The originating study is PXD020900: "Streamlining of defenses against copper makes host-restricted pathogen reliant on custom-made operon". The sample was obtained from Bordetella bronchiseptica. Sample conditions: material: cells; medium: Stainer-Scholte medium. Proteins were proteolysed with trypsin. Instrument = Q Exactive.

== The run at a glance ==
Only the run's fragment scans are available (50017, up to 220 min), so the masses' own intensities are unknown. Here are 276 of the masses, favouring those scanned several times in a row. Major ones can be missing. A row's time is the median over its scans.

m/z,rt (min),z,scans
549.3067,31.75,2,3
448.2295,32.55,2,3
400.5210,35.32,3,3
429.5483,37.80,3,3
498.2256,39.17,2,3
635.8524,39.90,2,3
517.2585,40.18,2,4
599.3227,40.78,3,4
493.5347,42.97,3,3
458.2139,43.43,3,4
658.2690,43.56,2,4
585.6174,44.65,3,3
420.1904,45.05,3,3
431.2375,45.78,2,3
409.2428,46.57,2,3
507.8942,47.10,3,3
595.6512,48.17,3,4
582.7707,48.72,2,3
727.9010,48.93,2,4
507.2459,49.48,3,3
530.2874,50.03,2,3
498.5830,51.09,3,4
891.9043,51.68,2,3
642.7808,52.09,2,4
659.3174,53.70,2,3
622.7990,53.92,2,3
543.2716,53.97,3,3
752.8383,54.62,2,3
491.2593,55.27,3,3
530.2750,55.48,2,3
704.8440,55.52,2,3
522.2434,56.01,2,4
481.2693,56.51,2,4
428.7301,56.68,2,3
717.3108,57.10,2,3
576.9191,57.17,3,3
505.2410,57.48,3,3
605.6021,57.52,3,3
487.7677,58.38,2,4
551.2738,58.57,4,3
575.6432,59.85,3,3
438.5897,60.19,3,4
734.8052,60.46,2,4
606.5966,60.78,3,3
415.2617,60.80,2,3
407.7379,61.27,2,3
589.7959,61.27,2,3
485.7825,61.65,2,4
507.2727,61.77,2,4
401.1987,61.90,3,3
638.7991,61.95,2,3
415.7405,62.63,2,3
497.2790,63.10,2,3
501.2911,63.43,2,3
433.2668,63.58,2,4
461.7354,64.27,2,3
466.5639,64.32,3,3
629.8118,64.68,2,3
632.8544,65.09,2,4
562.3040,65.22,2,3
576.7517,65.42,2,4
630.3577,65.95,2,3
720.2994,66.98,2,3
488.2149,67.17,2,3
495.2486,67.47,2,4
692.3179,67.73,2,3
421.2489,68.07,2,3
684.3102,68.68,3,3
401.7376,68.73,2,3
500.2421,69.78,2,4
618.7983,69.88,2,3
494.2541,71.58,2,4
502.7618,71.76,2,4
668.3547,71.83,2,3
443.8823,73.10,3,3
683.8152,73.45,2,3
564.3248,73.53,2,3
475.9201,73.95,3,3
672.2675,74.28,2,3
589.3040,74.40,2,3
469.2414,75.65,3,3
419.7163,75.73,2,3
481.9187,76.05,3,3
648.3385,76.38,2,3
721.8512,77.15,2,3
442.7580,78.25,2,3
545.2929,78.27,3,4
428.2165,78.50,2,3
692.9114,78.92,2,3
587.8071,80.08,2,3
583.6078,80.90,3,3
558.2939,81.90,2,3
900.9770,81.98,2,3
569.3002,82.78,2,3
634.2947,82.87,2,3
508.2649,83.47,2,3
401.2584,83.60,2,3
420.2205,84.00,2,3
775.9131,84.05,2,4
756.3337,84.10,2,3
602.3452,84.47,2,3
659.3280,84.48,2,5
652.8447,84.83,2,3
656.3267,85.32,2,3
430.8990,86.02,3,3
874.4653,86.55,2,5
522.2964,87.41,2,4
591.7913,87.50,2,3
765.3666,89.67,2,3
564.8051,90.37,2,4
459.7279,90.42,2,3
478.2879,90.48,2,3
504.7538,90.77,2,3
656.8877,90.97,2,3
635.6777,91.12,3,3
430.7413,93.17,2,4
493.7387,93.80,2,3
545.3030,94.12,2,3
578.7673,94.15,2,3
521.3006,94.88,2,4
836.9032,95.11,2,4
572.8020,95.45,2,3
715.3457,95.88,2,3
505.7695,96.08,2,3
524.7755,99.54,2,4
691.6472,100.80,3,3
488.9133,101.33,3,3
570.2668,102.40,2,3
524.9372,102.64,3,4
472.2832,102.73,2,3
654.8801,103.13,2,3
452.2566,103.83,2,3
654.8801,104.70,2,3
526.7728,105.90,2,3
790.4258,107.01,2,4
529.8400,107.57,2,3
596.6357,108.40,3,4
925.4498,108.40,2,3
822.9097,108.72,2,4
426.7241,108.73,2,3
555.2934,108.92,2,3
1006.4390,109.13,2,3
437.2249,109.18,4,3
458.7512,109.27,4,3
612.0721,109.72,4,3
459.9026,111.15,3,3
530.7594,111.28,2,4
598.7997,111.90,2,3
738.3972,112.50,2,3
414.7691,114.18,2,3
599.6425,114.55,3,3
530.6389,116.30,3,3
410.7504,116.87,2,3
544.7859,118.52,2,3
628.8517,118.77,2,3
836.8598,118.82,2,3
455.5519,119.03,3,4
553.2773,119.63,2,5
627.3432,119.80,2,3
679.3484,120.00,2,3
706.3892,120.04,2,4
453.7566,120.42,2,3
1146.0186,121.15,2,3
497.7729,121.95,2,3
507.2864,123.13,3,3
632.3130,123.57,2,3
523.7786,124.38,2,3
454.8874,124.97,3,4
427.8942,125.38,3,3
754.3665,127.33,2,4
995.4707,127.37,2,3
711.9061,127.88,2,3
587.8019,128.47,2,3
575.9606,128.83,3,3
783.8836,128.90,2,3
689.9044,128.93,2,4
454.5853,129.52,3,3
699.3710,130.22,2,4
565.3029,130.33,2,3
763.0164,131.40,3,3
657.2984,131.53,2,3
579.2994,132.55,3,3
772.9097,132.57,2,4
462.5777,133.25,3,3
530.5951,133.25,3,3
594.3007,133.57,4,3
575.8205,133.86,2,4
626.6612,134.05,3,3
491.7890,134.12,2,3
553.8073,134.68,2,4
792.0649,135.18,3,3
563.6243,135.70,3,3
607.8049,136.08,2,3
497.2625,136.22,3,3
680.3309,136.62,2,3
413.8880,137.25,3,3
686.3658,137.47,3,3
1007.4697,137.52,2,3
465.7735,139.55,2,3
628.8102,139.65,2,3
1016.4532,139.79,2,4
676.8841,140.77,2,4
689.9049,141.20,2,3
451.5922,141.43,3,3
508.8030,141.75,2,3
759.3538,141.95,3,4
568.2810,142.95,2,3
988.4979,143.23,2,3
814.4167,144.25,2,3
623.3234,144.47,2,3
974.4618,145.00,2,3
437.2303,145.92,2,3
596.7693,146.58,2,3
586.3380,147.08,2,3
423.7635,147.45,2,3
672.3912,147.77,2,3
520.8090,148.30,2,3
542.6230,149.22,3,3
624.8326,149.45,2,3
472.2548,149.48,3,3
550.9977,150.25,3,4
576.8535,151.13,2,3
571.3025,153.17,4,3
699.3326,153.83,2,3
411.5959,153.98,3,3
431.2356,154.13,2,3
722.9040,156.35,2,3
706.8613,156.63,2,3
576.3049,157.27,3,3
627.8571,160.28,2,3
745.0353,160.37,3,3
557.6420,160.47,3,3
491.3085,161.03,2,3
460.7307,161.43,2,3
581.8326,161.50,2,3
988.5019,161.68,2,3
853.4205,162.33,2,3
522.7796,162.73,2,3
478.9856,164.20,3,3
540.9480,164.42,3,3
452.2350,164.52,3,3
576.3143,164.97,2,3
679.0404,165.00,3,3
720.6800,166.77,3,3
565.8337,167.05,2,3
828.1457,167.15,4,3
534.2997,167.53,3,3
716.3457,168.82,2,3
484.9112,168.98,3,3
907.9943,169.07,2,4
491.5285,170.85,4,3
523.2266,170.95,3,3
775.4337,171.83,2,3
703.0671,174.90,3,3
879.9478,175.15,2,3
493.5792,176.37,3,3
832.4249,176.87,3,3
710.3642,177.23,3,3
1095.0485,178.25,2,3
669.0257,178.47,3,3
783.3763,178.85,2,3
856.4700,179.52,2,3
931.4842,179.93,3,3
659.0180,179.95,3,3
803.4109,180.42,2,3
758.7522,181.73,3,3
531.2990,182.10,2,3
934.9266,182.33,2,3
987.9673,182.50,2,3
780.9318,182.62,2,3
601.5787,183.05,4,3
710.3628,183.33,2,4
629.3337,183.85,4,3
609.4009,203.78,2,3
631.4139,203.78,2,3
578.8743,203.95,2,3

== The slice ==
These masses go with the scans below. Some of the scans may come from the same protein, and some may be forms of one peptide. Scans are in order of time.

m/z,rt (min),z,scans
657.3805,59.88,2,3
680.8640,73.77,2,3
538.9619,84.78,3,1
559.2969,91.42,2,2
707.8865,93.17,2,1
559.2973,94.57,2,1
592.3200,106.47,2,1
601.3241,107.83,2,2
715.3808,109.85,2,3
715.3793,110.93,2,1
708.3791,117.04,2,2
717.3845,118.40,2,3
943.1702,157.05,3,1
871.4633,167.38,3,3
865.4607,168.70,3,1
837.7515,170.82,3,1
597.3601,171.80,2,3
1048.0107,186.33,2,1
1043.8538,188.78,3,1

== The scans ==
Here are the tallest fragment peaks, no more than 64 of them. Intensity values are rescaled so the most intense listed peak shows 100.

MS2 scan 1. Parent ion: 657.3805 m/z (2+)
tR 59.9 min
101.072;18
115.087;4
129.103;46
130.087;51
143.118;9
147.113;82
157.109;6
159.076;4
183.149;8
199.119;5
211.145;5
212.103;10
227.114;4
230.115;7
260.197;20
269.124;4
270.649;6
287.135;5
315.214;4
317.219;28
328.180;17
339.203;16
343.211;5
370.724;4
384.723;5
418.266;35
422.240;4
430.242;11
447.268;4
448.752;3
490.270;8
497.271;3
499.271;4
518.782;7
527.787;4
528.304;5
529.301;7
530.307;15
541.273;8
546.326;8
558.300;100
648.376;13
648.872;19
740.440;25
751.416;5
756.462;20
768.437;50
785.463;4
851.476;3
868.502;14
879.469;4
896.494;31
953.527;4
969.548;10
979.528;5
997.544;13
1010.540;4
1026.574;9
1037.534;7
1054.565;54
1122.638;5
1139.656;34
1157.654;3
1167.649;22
Fragment matches:
147.113: y1
260.197: y2
317.219: y3
418.266: y4
546.326: y5
756.462: y7
1157.654: y11
343.211: b3
430.242: b4
558.300: b5
328.180: b6^2
768.437: b7
384.723: b7^2
896.494: b8
448.752: b8^2
997.544: b9
499.271: b9^2
1054.565: b10
527.787: b10^2
1167.649: b11
129.103: y1-18
130.087: y1-17
529.301: y5-17
227.114: b2-17
541.273: b5-17
751.416: b7-17
879.469: b8-17
979.528: b9-18
490.270: b9-18^2
1037.534: b10-17
518.782: b10-18^2
315.214: a3
530.307: a5
740.440: a7
868.502: a8
969.548: a9
1026.574: a10
1139.656: a11
648.376: parent-18^2
648.872: parent-17^2
159.076: internal TG
183.149: internal PL-28
211.145: internal PL
212.103: internal QT-18
230.115: internal QT
269.124: internal QTG-18
287.135: internal QTG
339.203: internal QPL
497.271: internal PLQTG
101.072: imm. Q
Possible identities:
1. RSVSQPLQTGIK (confidence 0.99)

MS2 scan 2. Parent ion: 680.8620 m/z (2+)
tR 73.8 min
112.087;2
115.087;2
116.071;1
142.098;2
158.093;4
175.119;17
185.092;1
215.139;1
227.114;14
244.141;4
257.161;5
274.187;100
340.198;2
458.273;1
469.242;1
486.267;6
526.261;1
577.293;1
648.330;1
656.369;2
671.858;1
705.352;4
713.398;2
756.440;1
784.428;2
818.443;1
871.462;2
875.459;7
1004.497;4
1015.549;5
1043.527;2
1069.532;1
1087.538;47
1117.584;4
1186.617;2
Fragment matches:
175.119: y1
274.187: y2
577.293: y5
648.330: y6
705.352: y7
818.443: y8
875.459: y9
1004.497: y10
1117.584: y11
244.141: b2
486.267: b4
656.369: b6
713.398: b7
784.428: b8
871.462: b9
1087.538: b11
1186.617: b12
158.093: y1-17
257.161: y2-17
227.114: b2-17
340.198: b3-17
469.242: b4-17
526.261: b5-17
1069.532: b11-18
458.273: a4
756.440: a8
671.858: parent-18^2
112.087: imm. R-17
Possible identities:
1. SRIEGLGASTDVR (confidence 0.99)

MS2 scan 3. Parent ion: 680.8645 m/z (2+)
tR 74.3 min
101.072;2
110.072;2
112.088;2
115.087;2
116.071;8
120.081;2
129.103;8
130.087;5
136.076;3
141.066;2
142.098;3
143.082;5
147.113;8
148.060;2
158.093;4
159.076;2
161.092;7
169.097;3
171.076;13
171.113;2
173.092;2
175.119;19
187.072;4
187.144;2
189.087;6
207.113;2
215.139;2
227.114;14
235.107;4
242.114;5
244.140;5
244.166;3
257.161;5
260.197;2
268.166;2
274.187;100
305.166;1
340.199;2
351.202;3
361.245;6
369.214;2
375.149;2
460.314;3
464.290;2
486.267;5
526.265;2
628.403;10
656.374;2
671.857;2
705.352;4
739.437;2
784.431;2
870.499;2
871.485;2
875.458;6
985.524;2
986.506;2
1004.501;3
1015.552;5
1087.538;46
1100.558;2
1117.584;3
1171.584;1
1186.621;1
Same precursor as scan 2. Recurring here: scan 2's b8, b11, y1, y2, y7, y9, y10 and y11.
Fragment matches:
175.119: y1
274.187: y2
705.352: y7
875.458: y9
1004.501: y10
1117.584: y11
244.140: b2
486.267: b4
656.374: b6
784.431: b8
1087.538: b11
158.093: y1-17
257.161: y2-17
1100.558: y11-17
227.114: b2-17
340.199: b3-17
526.265: b5-17
671.857: parent-18^2
141.066: internal AS-18
159.076: internal AS
161.092: internal ST-28
171.076: internal ST-18
171.113: internal GL
187.072: internal EG
189.087: internal ST
375.149: internal ASTD
112.088: imm. R-17
Possible identities:
1. SRIEGLGASTDVR (confidence 0.99)

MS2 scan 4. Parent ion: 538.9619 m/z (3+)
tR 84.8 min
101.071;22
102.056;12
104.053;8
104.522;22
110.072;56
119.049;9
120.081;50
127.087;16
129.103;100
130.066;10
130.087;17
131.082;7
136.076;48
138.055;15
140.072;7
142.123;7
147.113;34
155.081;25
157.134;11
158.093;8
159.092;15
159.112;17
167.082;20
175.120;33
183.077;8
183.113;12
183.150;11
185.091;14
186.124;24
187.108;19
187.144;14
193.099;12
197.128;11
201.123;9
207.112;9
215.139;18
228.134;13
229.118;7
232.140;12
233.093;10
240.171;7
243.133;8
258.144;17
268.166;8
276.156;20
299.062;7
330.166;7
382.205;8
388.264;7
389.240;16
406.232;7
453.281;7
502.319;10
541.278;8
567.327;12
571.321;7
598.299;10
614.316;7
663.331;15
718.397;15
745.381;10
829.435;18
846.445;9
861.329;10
Fragment matches:
147.113: y1
276.156: y2
389.240: y3
502.319: y4
718.397: y6
186.124: b2
453.281: b5
567.327: b6
129.103: y1-18
130.087: y1-17
258.144: y2-18
130.066: y2-17^2
829.435: y7-17
268.166: internal GPI
330.166: internal TDI
382.205: internal GPIN
101.071: imm. Q
102.056: imm. E
Possible identities:
1. GKGPINTTQTDIIEK (confidence 0.99)

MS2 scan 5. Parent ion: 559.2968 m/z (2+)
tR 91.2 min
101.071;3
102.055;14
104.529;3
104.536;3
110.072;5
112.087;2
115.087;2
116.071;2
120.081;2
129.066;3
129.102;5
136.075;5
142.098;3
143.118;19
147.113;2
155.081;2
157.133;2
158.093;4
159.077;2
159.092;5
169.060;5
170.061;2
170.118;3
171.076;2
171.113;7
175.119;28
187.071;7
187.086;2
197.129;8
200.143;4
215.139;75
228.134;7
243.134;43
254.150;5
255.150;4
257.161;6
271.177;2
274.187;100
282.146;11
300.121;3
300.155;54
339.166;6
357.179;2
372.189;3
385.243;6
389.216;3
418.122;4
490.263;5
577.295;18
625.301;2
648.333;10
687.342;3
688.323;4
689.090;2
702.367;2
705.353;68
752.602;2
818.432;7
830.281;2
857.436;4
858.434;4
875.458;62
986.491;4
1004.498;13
Compared with scan 2, the neutral mass is about 243.13 Da lighter. Recurring here: that scan's y1, y2, y5, y6, y7, y8, y9 and y10. Shifted by that mass: that scan's b4 to 243.134 (b2 here).
Fragment matches:
175.119: y1
274.187: y2
389.216: y3
490.263: y4
577.295: y5
648.333: y6
705.353: y7
818.432: y8
875.458: y9
1004.498: y10
243.134: b2
300.155: b3
158.093: y1-17
257.161: y2-17
372.189: y3-17
687.342: y7-18
688.323: y7-17
858.434: y9-17
986.491: y10-18
282.146: b3-18
215.139: a2
101.071: internal GA-28
129.066: internal GA
143.118: internal GL-28
159.077: internal AS
169.060: internal EG-18
171.113: internal GL
187.071: internal EG
228.134: internal GLG
357.179: internal EGLG
102.055: imm. E
112.087: imm. R-17
Possible identities:
1. IEGLGASTDVR (confidence 0.99)

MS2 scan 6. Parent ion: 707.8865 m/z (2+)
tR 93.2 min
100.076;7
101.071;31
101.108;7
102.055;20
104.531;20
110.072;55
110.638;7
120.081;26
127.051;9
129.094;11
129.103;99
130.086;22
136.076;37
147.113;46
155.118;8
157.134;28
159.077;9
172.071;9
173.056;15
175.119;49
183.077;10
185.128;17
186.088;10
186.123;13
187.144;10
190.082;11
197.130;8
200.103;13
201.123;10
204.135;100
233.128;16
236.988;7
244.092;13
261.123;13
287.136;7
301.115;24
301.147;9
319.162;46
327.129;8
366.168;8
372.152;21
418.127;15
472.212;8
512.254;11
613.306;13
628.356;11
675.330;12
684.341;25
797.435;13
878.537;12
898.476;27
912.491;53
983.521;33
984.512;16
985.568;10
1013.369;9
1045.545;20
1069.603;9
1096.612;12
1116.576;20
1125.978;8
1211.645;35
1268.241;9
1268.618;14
Fragment matches:
147.113: y1
204.135: y2
319.162: y3
675.330: y7
912.491: b9
983.521: b10
1096.612: b11
1211.645: b12
129.103: y1-18
130.086: y1-17
186.123: y2-18
301.147: y3-18
244.092: internal GDA
101.108: imm. K
Possible identities:
1. GRVVNTLGDAIDGK (confidence 0.90)
Likely interfering peptide: DGQAFTLATHAER (2+, m/z 708.85): b2 173.056, y1 175.119, b3 301.115, b4 372.152, y4 512.254, y5 613.306, y6 684.341, y8 898.476, y9 1045.545, y10 1116.576

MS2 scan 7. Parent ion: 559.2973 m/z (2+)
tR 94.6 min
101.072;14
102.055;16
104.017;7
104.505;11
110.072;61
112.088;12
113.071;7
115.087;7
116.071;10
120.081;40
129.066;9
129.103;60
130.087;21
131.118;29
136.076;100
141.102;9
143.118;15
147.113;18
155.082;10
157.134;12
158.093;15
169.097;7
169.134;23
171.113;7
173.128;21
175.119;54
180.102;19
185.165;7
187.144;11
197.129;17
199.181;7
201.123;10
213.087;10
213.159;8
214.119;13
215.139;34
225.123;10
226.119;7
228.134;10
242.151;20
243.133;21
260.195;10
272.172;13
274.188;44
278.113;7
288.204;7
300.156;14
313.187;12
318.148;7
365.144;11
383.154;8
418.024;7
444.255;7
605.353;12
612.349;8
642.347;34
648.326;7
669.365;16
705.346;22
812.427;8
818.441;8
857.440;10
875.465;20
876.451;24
Same precursor as scan 5, but 3 min later. Recurring here: that scan's b2, b3, y1, y2, y6, y7, y8 and y9.
Fragment matches:
175.119: y1
274.188: y2
648.326: y6
705.346: y7
818.441: y8
875.465: y9
243.133: b2
300.156: b3
158.093: y1-17
857.440: y9-18
225.123: b2-18
215.139: a2
228.134: internal GLG
242.151: internal LGA
102.055: imm. E
112.088: imm. R-17
Possible identities:
1. IEGLGASTDVR (confidence 0.99)

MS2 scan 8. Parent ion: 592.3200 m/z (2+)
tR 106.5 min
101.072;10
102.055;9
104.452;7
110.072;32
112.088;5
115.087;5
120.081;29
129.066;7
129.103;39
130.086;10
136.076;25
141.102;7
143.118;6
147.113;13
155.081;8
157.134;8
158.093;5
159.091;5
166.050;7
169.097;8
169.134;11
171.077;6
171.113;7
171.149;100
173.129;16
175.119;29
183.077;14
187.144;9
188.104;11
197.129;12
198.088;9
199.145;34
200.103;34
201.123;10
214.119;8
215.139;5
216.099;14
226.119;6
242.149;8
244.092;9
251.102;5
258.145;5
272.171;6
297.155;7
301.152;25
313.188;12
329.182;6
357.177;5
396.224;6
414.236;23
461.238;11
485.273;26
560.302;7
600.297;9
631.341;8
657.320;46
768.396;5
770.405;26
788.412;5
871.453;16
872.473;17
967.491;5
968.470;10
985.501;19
Fragment matches:
147.113: y1
301.152: y3
485.273: y5
600.297: y6
657.320: y7
871.453: y9
985.501: y10
199.145: b2
313.188: b3
414.236: b4
770.405: b8
129.103: y1-18
130.086: y1-17
967.491: y10-18
968.470: y10-17
396.224: b4-18
171.149: a2
143.118: internal LG-28
171.113: internal LG
187.144: internal TL-28
188.104: internal NT-28
197.129: internal TL-18
198.088: internal NT-18
214.119: internal VN
215.139: internal TL
216.099: internal NT
244.092: internal GDA
329.182: internal NTL
357.177: internal LGDA
Possible identities:
1. VVNTLGDAID(-18.01)GK (confidence 0.80)
2. VVNTLGD(-18.01)AIDGK (confidence 0.05)
The fragments leave the site open.

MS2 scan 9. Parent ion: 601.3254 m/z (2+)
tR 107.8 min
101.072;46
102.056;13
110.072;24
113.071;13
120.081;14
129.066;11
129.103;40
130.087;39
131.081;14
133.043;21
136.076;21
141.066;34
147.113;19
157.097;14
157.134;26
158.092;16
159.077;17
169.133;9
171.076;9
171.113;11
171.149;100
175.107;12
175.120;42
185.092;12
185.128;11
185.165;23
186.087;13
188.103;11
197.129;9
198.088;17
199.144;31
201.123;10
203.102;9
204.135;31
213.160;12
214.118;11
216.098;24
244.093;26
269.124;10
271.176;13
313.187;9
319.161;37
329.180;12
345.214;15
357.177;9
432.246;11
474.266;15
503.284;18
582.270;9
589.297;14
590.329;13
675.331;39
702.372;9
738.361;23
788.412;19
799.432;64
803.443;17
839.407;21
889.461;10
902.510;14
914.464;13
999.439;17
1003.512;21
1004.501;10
Relative to scan 6, this peptide measures about 213.12 Da lighter. Recurring here: scan 6's y1, y2, y3 and y7.
Fragment matches:
147.113: y1
204.135: y2
319.161: y3
432.246: y4
503.284: y5
675.331: y7
788.412: y8
889.461: y9
1003.512: y10
199.144: b2
313.187: b3
129.103: y1-18
130.087: y1-17
171.149: a2
244.093: internal GDA
329.180: internal NTL
357.177: internal LGDA
Possible identities:
1. VVNTLGDAIDGK (confidence 0.99)

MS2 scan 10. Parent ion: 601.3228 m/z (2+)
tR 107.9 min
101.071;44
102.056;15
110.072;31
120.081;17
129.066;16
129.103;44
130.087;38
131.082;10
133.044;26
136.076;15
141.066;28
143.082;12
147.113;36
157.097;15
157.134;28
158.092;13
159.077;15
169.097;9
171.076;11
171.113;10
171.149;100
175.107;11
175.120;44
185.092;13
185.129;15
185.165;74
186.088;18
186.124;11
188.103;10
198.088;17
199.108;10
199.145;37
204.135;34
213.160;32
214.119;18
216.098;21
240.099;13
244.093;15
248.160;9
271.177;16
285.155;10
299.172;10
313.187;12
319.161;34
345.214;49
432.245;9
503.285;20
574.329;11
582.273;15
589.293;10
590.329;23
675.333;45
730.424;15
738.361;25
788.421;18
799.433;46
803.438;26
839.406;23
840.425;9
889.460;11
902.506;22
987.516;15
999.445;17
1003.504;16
The same precursor as scan 9 and at about the same time. The peaks in common include that scan's y2, y3, y4, y5, y7, y8, y9 and y10.
Fragment matches:
147.113: y1
204.135: y2
319.161: y3
432.245: y4
503.285: y5
675.333: y7
788.421: y8
889.460: y9
1003.504: y10
199.145: b2
313.187: b3
129.103: y1-18
130.087: y1-17
186.124: y2-18
171.149: a2
244.093: internal GDA
Possible identities:
1. VVNTLGDAIDGK (confidence 0.99)

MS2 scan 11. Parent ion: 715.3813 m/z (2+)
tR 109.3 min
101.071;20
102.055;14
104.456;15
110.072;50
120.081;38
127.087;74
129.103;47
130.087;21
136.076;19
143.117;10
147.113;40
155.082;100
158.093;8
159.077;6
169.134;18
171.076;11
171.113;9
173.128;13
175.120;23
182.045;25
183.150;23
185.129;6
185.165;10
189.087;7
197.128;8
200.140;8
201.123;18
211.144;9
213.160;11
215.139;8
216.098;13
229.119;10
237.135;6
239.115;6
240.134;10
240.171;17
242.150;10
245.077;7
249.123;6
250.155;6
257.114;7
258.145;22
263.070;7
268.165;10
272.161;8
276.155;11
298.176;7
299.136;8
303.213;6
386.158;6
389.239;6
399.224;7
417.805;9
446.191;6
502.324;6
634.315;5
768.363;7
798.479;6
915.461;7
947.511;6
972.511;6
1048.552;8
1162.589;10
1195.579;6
Compared with scan 4, this peptide measures about 185.12 Da lighter. Shared peaks include scan 4's y1, y2, y3 and y4. Shifted by that mass: scan 4's b5 to 268.165 (b3 here).
Fragment matches:
147.113: y1
276.155: y2
389.239: y3
502.324: y4
947.511: y8
1048.552: y9
1162.589: y10
155.082: b2
268.165: b3
129.103: y1-18
130.087: y1-17
258.145: y2-18
250.155: b3-18
127.087: a2
240.171: a3
446.191: internal TQTD
101.071: imm. Q
102.055: imm. E
Possible identities:
1. GPINTTQTDIIEK (confidence 0.99)

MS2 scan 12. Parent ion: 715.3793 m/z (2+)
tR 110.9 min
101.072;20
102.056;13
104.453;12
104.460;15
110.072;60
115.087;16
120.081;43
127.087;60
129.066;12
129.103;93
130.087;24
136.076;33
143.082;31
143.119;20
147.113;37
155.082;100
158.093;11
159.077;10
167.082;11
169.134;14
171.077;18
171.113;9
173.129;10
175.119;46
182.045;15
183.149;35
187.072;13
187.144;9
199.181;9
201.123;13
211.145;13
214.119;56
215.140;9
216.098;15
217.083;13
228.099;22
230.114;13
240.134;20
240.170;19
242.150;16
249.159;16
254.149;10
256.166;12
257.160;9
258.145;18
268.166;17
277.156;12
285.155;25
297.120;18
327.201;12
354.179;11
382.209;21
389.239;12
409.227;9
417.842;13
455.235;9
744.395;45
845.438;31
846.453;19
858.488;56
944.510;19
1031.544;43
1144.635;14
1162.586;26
Same precursor as scan 11, but 2 min later. Recurring here: scan 11's b2, b3, y1, y3 and y10.
Fragment matches:
147.113: y1
389.239: y3
846.453: y7
1162.586: y10
155.082: b2
268.166: b3
382.209: b4
129.103: y1-18
130.087: y1-17
258.145: y2-18
127.087: a2
240.170: a3
101.072: imm. Q
102.056: imm. E
Possible identities:
1. GPINTTQTDIIEK (confidence 0.99)

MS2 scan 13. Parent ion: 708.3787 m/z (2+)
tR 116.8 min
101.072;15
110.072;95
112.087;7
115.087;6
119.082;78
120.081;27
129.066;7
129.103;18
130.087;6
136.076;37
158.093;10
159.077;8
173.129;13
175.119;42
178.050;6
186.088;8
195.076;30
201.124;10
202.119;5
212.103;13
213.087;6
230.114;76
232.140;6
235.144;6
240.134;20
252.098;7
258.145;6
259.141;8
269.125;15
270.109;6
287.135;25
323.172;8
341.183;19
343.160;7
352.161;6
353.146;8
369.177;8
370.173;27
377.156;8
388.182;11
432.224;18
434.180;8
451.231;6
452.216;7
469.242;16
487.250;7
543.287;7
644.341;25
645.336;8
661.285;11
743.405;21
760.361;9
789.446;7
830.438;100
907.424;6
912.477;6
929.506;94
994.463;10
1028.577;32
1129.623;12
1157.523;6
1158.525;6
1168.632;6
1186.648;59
Fragment matches:
175.119: y1
543.287: y5
644.341: y6
743.405: y7
830.438: y8
929.506: y9
1028.577: y10
1129.623: y11
1186.648: y12
230.114: b2
287.135: b3
388.182: b4
487.250: b5
158.093: y1-17
912.477: y9-17
1168.632: y12-18
212.103: b2-18
213.087: b2-17
269.125: b3-18
270.109: b3-17
370.173: b4-18
469.242: b5-18
202.119: a2
259.141: a3
159.077: internal GT
173.129: internal TV-28
186.088: internal QG
201.124: internal TV
240.134: internal GTV-18
258.145: internal GTV
369.177: internal TD(-18.01)GI
101.072: imm. Q
112.087: imm. R-17
Possible identities:
1. TQGTVVSVTD(-18.01)GITR (confidence 0.85)

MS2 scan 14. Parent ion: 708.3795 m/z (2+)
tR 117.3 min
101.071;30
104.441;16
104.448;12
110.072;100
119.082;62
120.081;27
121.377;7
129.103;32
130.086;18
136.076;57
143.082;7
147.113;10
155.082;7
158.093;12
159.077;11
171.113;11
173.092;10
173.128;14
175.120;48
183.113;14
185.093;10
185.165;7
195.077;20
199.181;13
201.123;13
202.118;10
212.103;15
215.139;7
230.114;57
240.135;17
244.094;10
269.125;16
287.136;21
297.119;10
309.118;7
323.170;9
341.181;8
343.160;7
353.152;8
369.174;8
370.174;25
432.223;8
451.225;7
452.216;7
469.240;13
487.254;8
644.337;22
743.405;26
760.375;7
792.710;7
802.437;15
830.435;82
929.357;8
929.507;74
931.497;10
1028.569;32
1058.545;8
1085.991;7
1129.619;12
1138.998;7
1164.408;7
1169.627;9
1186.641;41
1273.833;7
The same precursor as scan 13. Shared peaks include scan 13's y1, y6, y7, y8, y9, y10, y11 and y12.
Fragment matches:
175.120: y1
644.337: y6
743.405: y7
830.435: y8
929.507: y9
1028.569: y10
1129.619: y11
1186.641: y12
230.114: b2
287.136: b3
487.254: b5
158.093: y1-17
1169.627: y12-17
212.103: b2-18
269.125: b3-18
370.174: b4-18
469.240: b5-18
202.118: a2
159.077: internal GT
171.113: internal GI
173.128: internal TV-28
183.113: internal TV-18
201.123: internal TV
215.139: internal IT
101.071: imm. Q
Possible identities:
1. TQGTVVSVTD(-18.01)GITR (confidence 0.70)
2. TQGTVVSVT(-18.01)DGITR (confidence 0.10)
3. TQGTVVSVTDGIT(-18.01)R (confidence 0.10)
The fragments leave the site open.

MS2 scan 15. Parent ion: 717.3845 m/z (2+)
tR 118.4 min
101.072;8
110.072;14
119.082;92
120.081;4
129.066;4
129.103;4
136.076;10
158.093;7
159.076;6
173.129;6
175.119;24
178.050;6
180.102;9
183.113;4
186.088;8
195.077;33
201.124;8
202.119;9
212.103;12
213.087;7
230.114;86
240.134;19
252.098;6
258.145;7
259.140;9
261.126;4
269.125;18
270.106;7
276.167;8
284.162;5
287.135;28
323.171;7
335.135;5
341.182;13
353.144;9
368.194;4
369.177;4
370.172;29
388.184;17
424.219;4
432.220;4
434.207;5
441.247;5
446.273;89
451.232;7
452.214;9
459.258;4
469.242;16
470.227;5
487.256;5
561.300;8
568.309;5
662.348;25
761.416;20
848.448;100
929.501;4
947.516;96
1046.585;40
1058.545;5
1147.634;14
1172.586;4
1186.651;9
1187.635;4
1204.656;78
Against scan 13, the neutral mass is about 18.01 Da heavier. Shared peaks include scan 13's b2, b3, b4, b5 and y1. Shifted by that mass: scan 13's y5 to 561.300, y6 to 662.348, y7 to 761.416, y8 to 848.448, y9 to 947.516.
Fragment matches:
175.119: y1
276.167: y2
446.273: y4
561.300: y5
662.348: y6
761.416: y7
848.448: y8
947.516: y9
1046.585: y10
1147.634: y11
1204.656: y12
230.114: b2
287.135: b3
388.184: b4
487.256: b5
158.093: y1-17
929.501: y9-18
1186.651: y12-18
1187.635: y12-17
212.103: b2-18
213.087: b2-17
269.125: b3-18
270.106: b3-17
370.172: b4-18
469.242: b5-18
470.227: b5-17
568.309: b6-18
202.119: a2
259.140: a3
459.258: a5
159.076: internal GT
173.129: internal TV-28
183.113: internal TV-18
186.088: internal QG
201.124: internal TV
240.134: internal GTV-18
258.145: internal GTV
101.072: imm. Q
Possible identities:
1. TQGTVVSVTDGITR (confidence 0.99)

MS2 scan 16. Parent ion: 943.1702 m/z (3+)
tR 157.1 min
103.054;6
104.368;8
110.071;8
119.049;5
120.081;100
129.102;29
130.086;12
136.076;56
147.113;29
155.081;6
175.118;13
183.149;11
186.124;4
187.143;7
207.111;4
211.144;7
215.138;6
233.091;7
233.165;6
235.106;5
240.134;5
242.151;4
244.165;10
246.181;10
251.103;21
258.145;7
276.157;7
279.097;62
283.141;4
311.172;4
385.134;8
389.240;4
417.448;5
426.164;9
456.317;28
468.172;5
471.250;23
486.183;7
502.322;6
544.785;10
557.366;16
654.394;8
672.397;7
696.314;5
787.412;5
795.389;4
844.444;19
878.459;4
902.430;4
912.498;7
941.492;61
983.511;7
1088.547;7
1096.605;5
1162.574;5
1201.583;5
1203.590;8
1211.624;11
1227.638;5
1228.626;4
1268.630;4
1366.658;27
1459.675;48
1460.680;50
Fragment matches:
147.113: y1
276.157: y2
389.240: y3
502.322: y4
1162.574: y10
912.498: b9
983.511: b10
1096.605: b11
1211.624: b12
129.102: y1-18
130.086: y1-17
258.145: y2-18
Possible identities:
1. GRVVNTLGDAIDGKGPINTTQTDIIEK isolated at M+2 (confidence 0.80)
2. GRVVNTLGDAIDGKGPIN(+0.98)TTQTDIIEK isolated at M+1 (confidence 0.05)
Either deamidation, or the instrument picked a heavier isotope.

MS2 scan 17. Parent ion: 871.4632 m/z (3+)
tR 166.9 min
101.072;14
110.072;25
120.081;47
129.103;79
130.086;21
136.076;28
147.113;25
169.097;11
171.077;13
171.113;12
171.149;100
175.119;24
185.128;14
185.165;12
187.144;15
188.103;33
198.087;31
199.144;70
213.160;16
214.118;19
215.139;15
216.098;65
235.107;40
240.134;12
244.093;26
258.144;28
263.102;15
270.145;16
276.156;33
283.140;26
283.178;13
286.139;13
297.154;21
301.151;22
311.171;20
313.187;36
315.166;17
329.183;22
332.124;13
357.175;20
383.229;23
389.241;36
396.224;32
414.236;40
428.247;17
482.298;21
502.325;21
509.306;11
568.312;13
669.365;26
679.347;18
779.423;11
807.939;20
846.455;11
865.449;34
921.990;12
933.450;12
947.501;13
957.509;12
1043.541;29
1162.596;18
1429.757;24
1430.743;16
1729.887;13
Against scan 4, this peptide measures about 997.50 Da heavier. The peaks in common include scan 4's y1, y2, y3 and y4.
Fragment matches:
147.113: y1
276.156: y2
389.241: y3
502.325: y4
846.455: y7
947.501: y8
1162.596: y10
1429.757: y13
779.423: y14^2
807.939: y15^2
1729.887: y16
865.449: y16^2
921.990: y17^2
957.509: y18^2
1043.541: y20^2
199.144: b2
313.187: b3
414.236: b4
669.365: b14^2
129.103: y1-18
130.086: y1-17
258.144: y2-18
396.224: b4-18
509.306: b5-18
171.149: a2
171.113: internal LG
185.128: internal AI
187.144: internal TL-28
188.103: internal NT-28
198.087: internal NT-18
214.118: internal VN
215.139: internal TL
216.098: internal NT
244.093: internal GDA
283.178: internal KGP
286.139: internal LGD
297.154: internal VNT-18
301.151: internal DGK
311.171: internal NTL-18
315.166: internal VNT
329.183: internal NTL
357.175: internal LGDA
101.072: imm. Q
Possible identities:
1. VVNTLGDAIDGKGPINTTQTDIIEK (confidence 0.99)

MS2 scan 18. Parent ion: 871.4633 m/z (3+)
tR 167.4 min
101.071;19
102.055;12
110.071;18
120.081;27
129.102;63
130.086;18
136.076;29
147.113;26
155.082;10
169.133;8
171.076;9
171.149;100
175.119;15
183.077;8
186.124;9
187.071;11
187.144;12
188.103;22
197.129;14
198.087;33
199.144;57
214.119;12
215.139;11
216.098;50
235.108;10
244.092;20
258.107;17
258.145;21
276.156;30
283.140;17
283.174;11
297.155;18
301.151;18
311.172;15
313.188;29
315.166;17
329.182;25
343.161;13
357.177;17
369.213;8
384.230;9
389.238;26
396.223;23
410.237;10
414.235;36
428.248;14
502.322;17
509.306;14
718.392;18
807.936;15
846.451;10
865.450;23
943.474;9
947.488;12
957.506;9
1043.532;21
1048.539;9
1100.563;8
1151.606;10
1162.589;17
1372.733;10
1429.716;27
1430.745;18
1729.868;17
Same precursor as scan 17. Shared peaks include that scan's y7, y8, y10, y15^2, y16, y16^2, y18^2 and y20^2.
Fragment matches:
147.113: y1
276.156: y2
389.238: y3
502.322: y4
718.392: y6
846.451: y7
947.488: y8
1048.539: y9
1162.589: y10
1372.733: y12
807.936: y15^2
1729.868: y16
865.450: y16^2
957.506: y18^2
1043.532: y20^2
199.144: b2
313.188: b3
414.235: b4
129.102: y1-18
130.086: y1-17
258.145: y2-18
396.223: b4-18
509.306: b5-18
171.149: a2
155.082: internal GP
186.124: internal GK
187.071: internal DA
187.144: internal TL-28
188.103: internal NT-28
197.129: internal TL-18
198.087: internal NT-18
214.119: internal VN
215.139: internal TL
216.098: internal NT
244.092: internal GDA
283.174: internal KGP
297.155: internal VNT-18
301.151: internal DGK
311.172: internal NTL-18
315.166: internal VNT
329.182: internal NTL
357.177: internal LGDA
428.248: internal VNTL
101.071: imm. Q
102.055: imm. E
Possible identities:
1. VVNTLGDAIDGKGPINTTQTDIIEK (confidence 0.99)

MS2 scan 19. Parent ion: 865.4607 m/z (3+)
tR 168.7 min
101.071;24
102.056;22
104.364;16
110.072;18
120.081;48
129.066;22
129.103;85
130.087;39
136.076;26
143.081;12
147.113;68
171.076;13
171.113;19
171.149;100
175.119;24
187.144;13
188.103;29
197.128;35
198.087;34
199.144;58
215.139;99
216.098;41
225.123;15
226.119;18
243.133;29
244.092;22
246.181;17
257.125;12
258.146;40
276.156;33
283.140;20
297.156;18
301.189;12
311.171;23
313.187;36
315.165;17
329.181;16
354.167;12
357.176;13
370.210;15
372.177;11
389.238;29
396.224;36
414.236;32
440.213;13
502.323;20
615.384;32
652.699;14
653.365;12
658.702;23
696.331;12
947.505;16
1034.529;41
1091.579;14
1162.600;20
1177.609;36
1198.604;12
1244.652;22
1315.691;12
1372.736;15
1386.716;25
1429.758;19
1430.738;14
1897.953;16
Fragment matches:
147.113: y1
276.156: y2
389.238: y3
502.323: y4
947.505: y8
1162.600: y10
1372.736: y12
1429.758: y13
1034.529: y20^2
1198.604: y23^2
199.144: b2
313.187: b3
414.236: b4
129.103: y1-18
130.087: y1-17
258.146: y2-18
396.224: b4-18
171.149: a2
244.092: internal GDA
283.140: internal D(-18.01)GK
297.156: internal VNT-18
311.171: internal NTL-18
315.165: internal VNT
329.181: internal NTL
357.176: internal LGDA
101.071: imm. Q
102.056: imm. E
Possible identities:
1. VVNTLGDAID(-18.01)GKGPINTTQTDIIEK (confidence 0.45)
2. VVNTLGD(-18.01)AIDGKGPINTTQTDIIEK (confidence 0.45)
The fragments leave the site open.

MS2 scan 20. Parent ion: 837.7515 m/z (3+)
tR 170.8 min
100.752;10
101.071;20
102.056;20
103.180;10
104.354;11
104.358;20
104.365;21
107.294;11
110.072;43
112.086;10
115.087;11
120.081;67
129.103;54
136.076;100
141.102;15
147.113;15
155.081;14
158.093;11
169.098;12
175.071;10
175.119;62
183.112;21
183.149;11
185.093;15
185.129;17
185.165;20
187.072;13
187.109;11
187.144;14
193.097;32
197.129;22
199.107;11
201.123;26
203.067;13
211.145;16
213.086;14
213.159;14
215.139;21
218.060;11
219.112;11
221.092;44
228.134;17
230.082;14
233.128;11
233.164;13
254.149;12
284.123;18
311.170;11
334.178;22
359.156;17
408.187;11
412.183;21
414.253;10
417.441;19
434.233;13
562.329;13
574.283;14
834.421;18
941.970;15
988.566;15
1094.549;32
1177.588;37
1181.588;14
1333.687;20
Fragment matches:
175.119: y1
434.233: y4
562.329: y5
941.970: y18^2
203.067: b2
359.156: b4
1177.588: b12
1333.687: b14
158.093: y1-17
284.123: b3-18
412.183: b5-18
175.071: a2
228.134: internal VGA
101.071: imm. Q
102.056: imm. E
112.086: imm. R-17
136.076: imm. Y
Possible identities:
1. DSVGAVVLGDYTGVSEGDQVKTTGR isolated at M+1 (confidence 0.90)

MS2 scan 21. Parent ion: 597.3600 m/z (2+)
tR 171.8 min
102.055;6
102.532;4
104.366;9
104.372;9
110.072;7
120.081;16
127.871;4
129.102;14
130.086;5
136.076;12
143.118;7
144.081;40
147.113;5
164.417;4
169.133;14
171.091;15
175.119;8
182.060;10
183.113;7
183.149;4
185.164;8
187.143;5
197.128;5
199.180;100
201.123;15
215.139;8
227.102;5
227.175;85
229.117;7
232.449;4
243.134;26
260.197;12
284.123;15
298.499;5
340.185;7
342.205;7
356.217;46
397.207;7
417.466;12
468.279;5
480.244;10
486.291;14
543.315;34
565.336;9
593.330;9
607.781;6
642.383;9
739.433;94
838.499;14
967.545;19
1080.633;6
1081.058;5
Fragment matches:
147.113: y1
260.197: y2
486.291: y4
543.315: y5
642.383: y6
739.433: y7
838.499: y8
967.545: y9
1080.633: y10
227.175: b2
356.217: b3
129.102: y1-18
130.086: y1-17
468.279: y4-18
199.180: a2
169.133: internal VP-28
197.128: internal VP
201.123: internal EV-28
215.139: internal LE-28
227.102: internal PE
229.117: internal EV
243.134: internal LE
284.123: internal GPE
340.185: internal PEL
342.205: internal LEV
397.207: internal GPEL
480.244: internal PVGPE
593.330: internal PVGPEL
102.055: imm. E
Possible identities:
1. ILEVPVGPELK (confidence 0.99)

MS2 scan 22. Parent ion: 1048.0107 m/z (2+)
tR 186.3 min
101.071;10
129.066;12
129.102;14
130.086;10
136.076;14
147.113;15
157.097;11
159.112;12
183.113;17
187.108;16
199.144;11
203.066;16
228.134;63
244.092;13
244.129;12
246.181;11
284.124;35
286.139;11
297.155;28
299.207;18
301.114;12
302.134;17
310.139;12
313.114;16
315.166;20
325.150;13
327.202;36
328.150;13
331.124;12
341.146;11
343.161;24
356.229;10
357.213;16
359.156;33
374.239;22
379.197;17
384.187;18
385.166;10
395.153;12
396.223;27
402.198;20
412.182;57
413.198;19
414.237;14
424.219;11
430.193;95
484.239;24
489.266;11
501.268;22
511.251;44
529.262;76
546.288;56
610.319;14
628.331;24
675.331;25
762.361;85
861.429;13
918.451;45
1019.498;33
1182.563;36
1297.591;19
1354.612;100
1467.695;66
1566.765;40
Fragment matches:
147.113: y1
246.181: y2
374.239: y3
489.266: y4
546.288: y5
675.331: y6
762.361: y7
861.429: y8
918.451: y9
1019.498: y10
1182.563: y11
1297.591: y12
1354.612: y13
1467.695: y14
1566.765: y15
203.066: b2
302.134: b3
359.156: b4
430.193: b5
529.262: b6
628.331: b7
129.102: y1-18
130.086: y1-17
356.229: y3-18
357.213: y3-17
284.124: b3-18
341.146: b4-18
412.182: b5-18
511.251: b6-18
610.319: b7-18
402.198: a5
501.268: a6
129.066: internal GA
157.097: internal VG
159.112: internal SV-28
187.108: internal SV
199.144: internal VV
228.134: internal QV
244.092: internal DQ
244.129: internal SVG
286.139: internal LGD
301.114: internal GDQ
315.166: internal SVGA
327.202: internal VGAV
343.161: internal DQV
101.071: imm. Q
136.076: imm. Y
Possible identities:
1. DSVGAVVLGDYTGVSEGDQVK (confidence 0.99)

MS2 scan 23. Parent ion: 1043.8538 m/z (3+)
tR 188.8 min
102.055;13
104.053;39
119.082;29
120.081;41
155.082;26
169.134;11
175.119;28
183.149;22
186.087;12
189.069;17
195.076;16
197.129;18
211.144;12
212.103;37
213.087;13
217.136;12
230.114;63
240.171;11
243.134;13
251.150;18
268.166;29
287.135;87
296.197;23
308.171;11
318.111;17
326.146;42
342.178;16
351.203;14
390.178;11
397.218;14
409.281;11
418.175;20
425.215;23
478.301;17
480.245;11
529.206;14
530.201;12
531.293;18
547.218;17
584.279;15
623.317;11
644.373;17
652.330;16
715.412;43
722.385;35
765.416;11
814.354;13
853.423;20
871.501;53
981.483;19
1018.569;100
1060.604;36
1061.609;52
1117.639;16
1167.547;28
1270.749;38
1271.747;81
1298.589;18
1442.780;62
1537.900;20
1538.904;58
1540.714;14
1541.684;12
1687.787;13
Fragment matches:
175.119: y1
531.293: y4
644.373: y5
715.412: y6
871.501: y8
1018.569: y9
1117.639: y10
1442.780: y13
251.150: b2
308.171: b3
623.317: b6
722.385: b7
853.423: b8
981.483: b9
1167.547: b11
584.279: b11^2
1298.589: b12
1540.714: b14
1687.787: b15
287.135: y2-17
186.087: internal QG
212.103: internal PN
243.134: internal LE
318.111: internal GEM
326.146: internal PNN
425.215: internal PNNV
102.055: imm. E
104.053: imm. M
120.081: imm. F
Possible identities:
1. IHGLSDVMQGEMLEFPNNVFGVALNLER (confidence 0.99)

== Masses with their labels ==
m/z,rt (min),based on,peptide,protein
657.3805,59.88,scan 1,RSVSQPLQTGIK,atpA
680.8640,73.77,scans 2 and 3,SRIEGLGASTDVR,atpA
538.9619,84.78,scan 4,GKGPINTTQTDIIEK,atpA
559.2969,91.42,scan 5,IEGLGASTDVR,atpA
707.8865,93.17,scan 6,GRVVNTLGDAIDGK,atpA
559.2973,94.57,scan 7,IEGLGASTDVR,atpA
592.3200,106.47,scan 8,VVNTLGDAID(-18.01)GK (site uncertain),atpA
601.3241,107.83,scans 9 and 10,VVNTLGDAIDGK,atpA
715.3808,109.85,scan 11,GPINTTQTDIIEK,atpA
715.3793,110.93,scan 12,GPINTTQTDIIEK,atpA
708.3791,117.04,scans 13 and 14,TQGTVVSVTD(-18.01)GITR,atpA
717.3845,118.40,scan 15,TQGTVVSVTDGITR,atpA
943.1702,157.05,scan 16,GRVVNTLGDAIDGKGPINTTQTDIIEK isolated at M+2 (uncertain),atpA
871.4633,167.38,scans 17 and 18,VVNTLGDAIDGKGPINTTQTDIIEK,atpA
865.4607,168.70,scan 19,VVNTLGDAID(-18.01)GKGPINTTQTDIIEK (site uncertain),atpA
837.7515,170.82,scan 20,DSVGAVVLGDYTGVSEGDQVKTTGR isolated at M+1,atpA
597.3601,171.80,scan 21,ILEVPVGPELK,atpA
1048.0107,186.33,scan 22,DSVGAVVLGDYTGVSEGDQVK,atpA
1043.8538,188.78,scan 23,IHGLSDVMQGEMLEFPNNVFGVALNLER,atpA

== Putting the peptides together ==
- Scans 1, 2, 3, 4, 5, 6, 7, 8, 9, 10, 11, 12, 13, 14, 15, 16, 17, 18, 19, 20, 21, 22 and 23: 14 peptides of ATP synthase subunit alpha (atpA, Q7WEM7). These scans cover residues 14-131 and 140-151 of its 513 residues.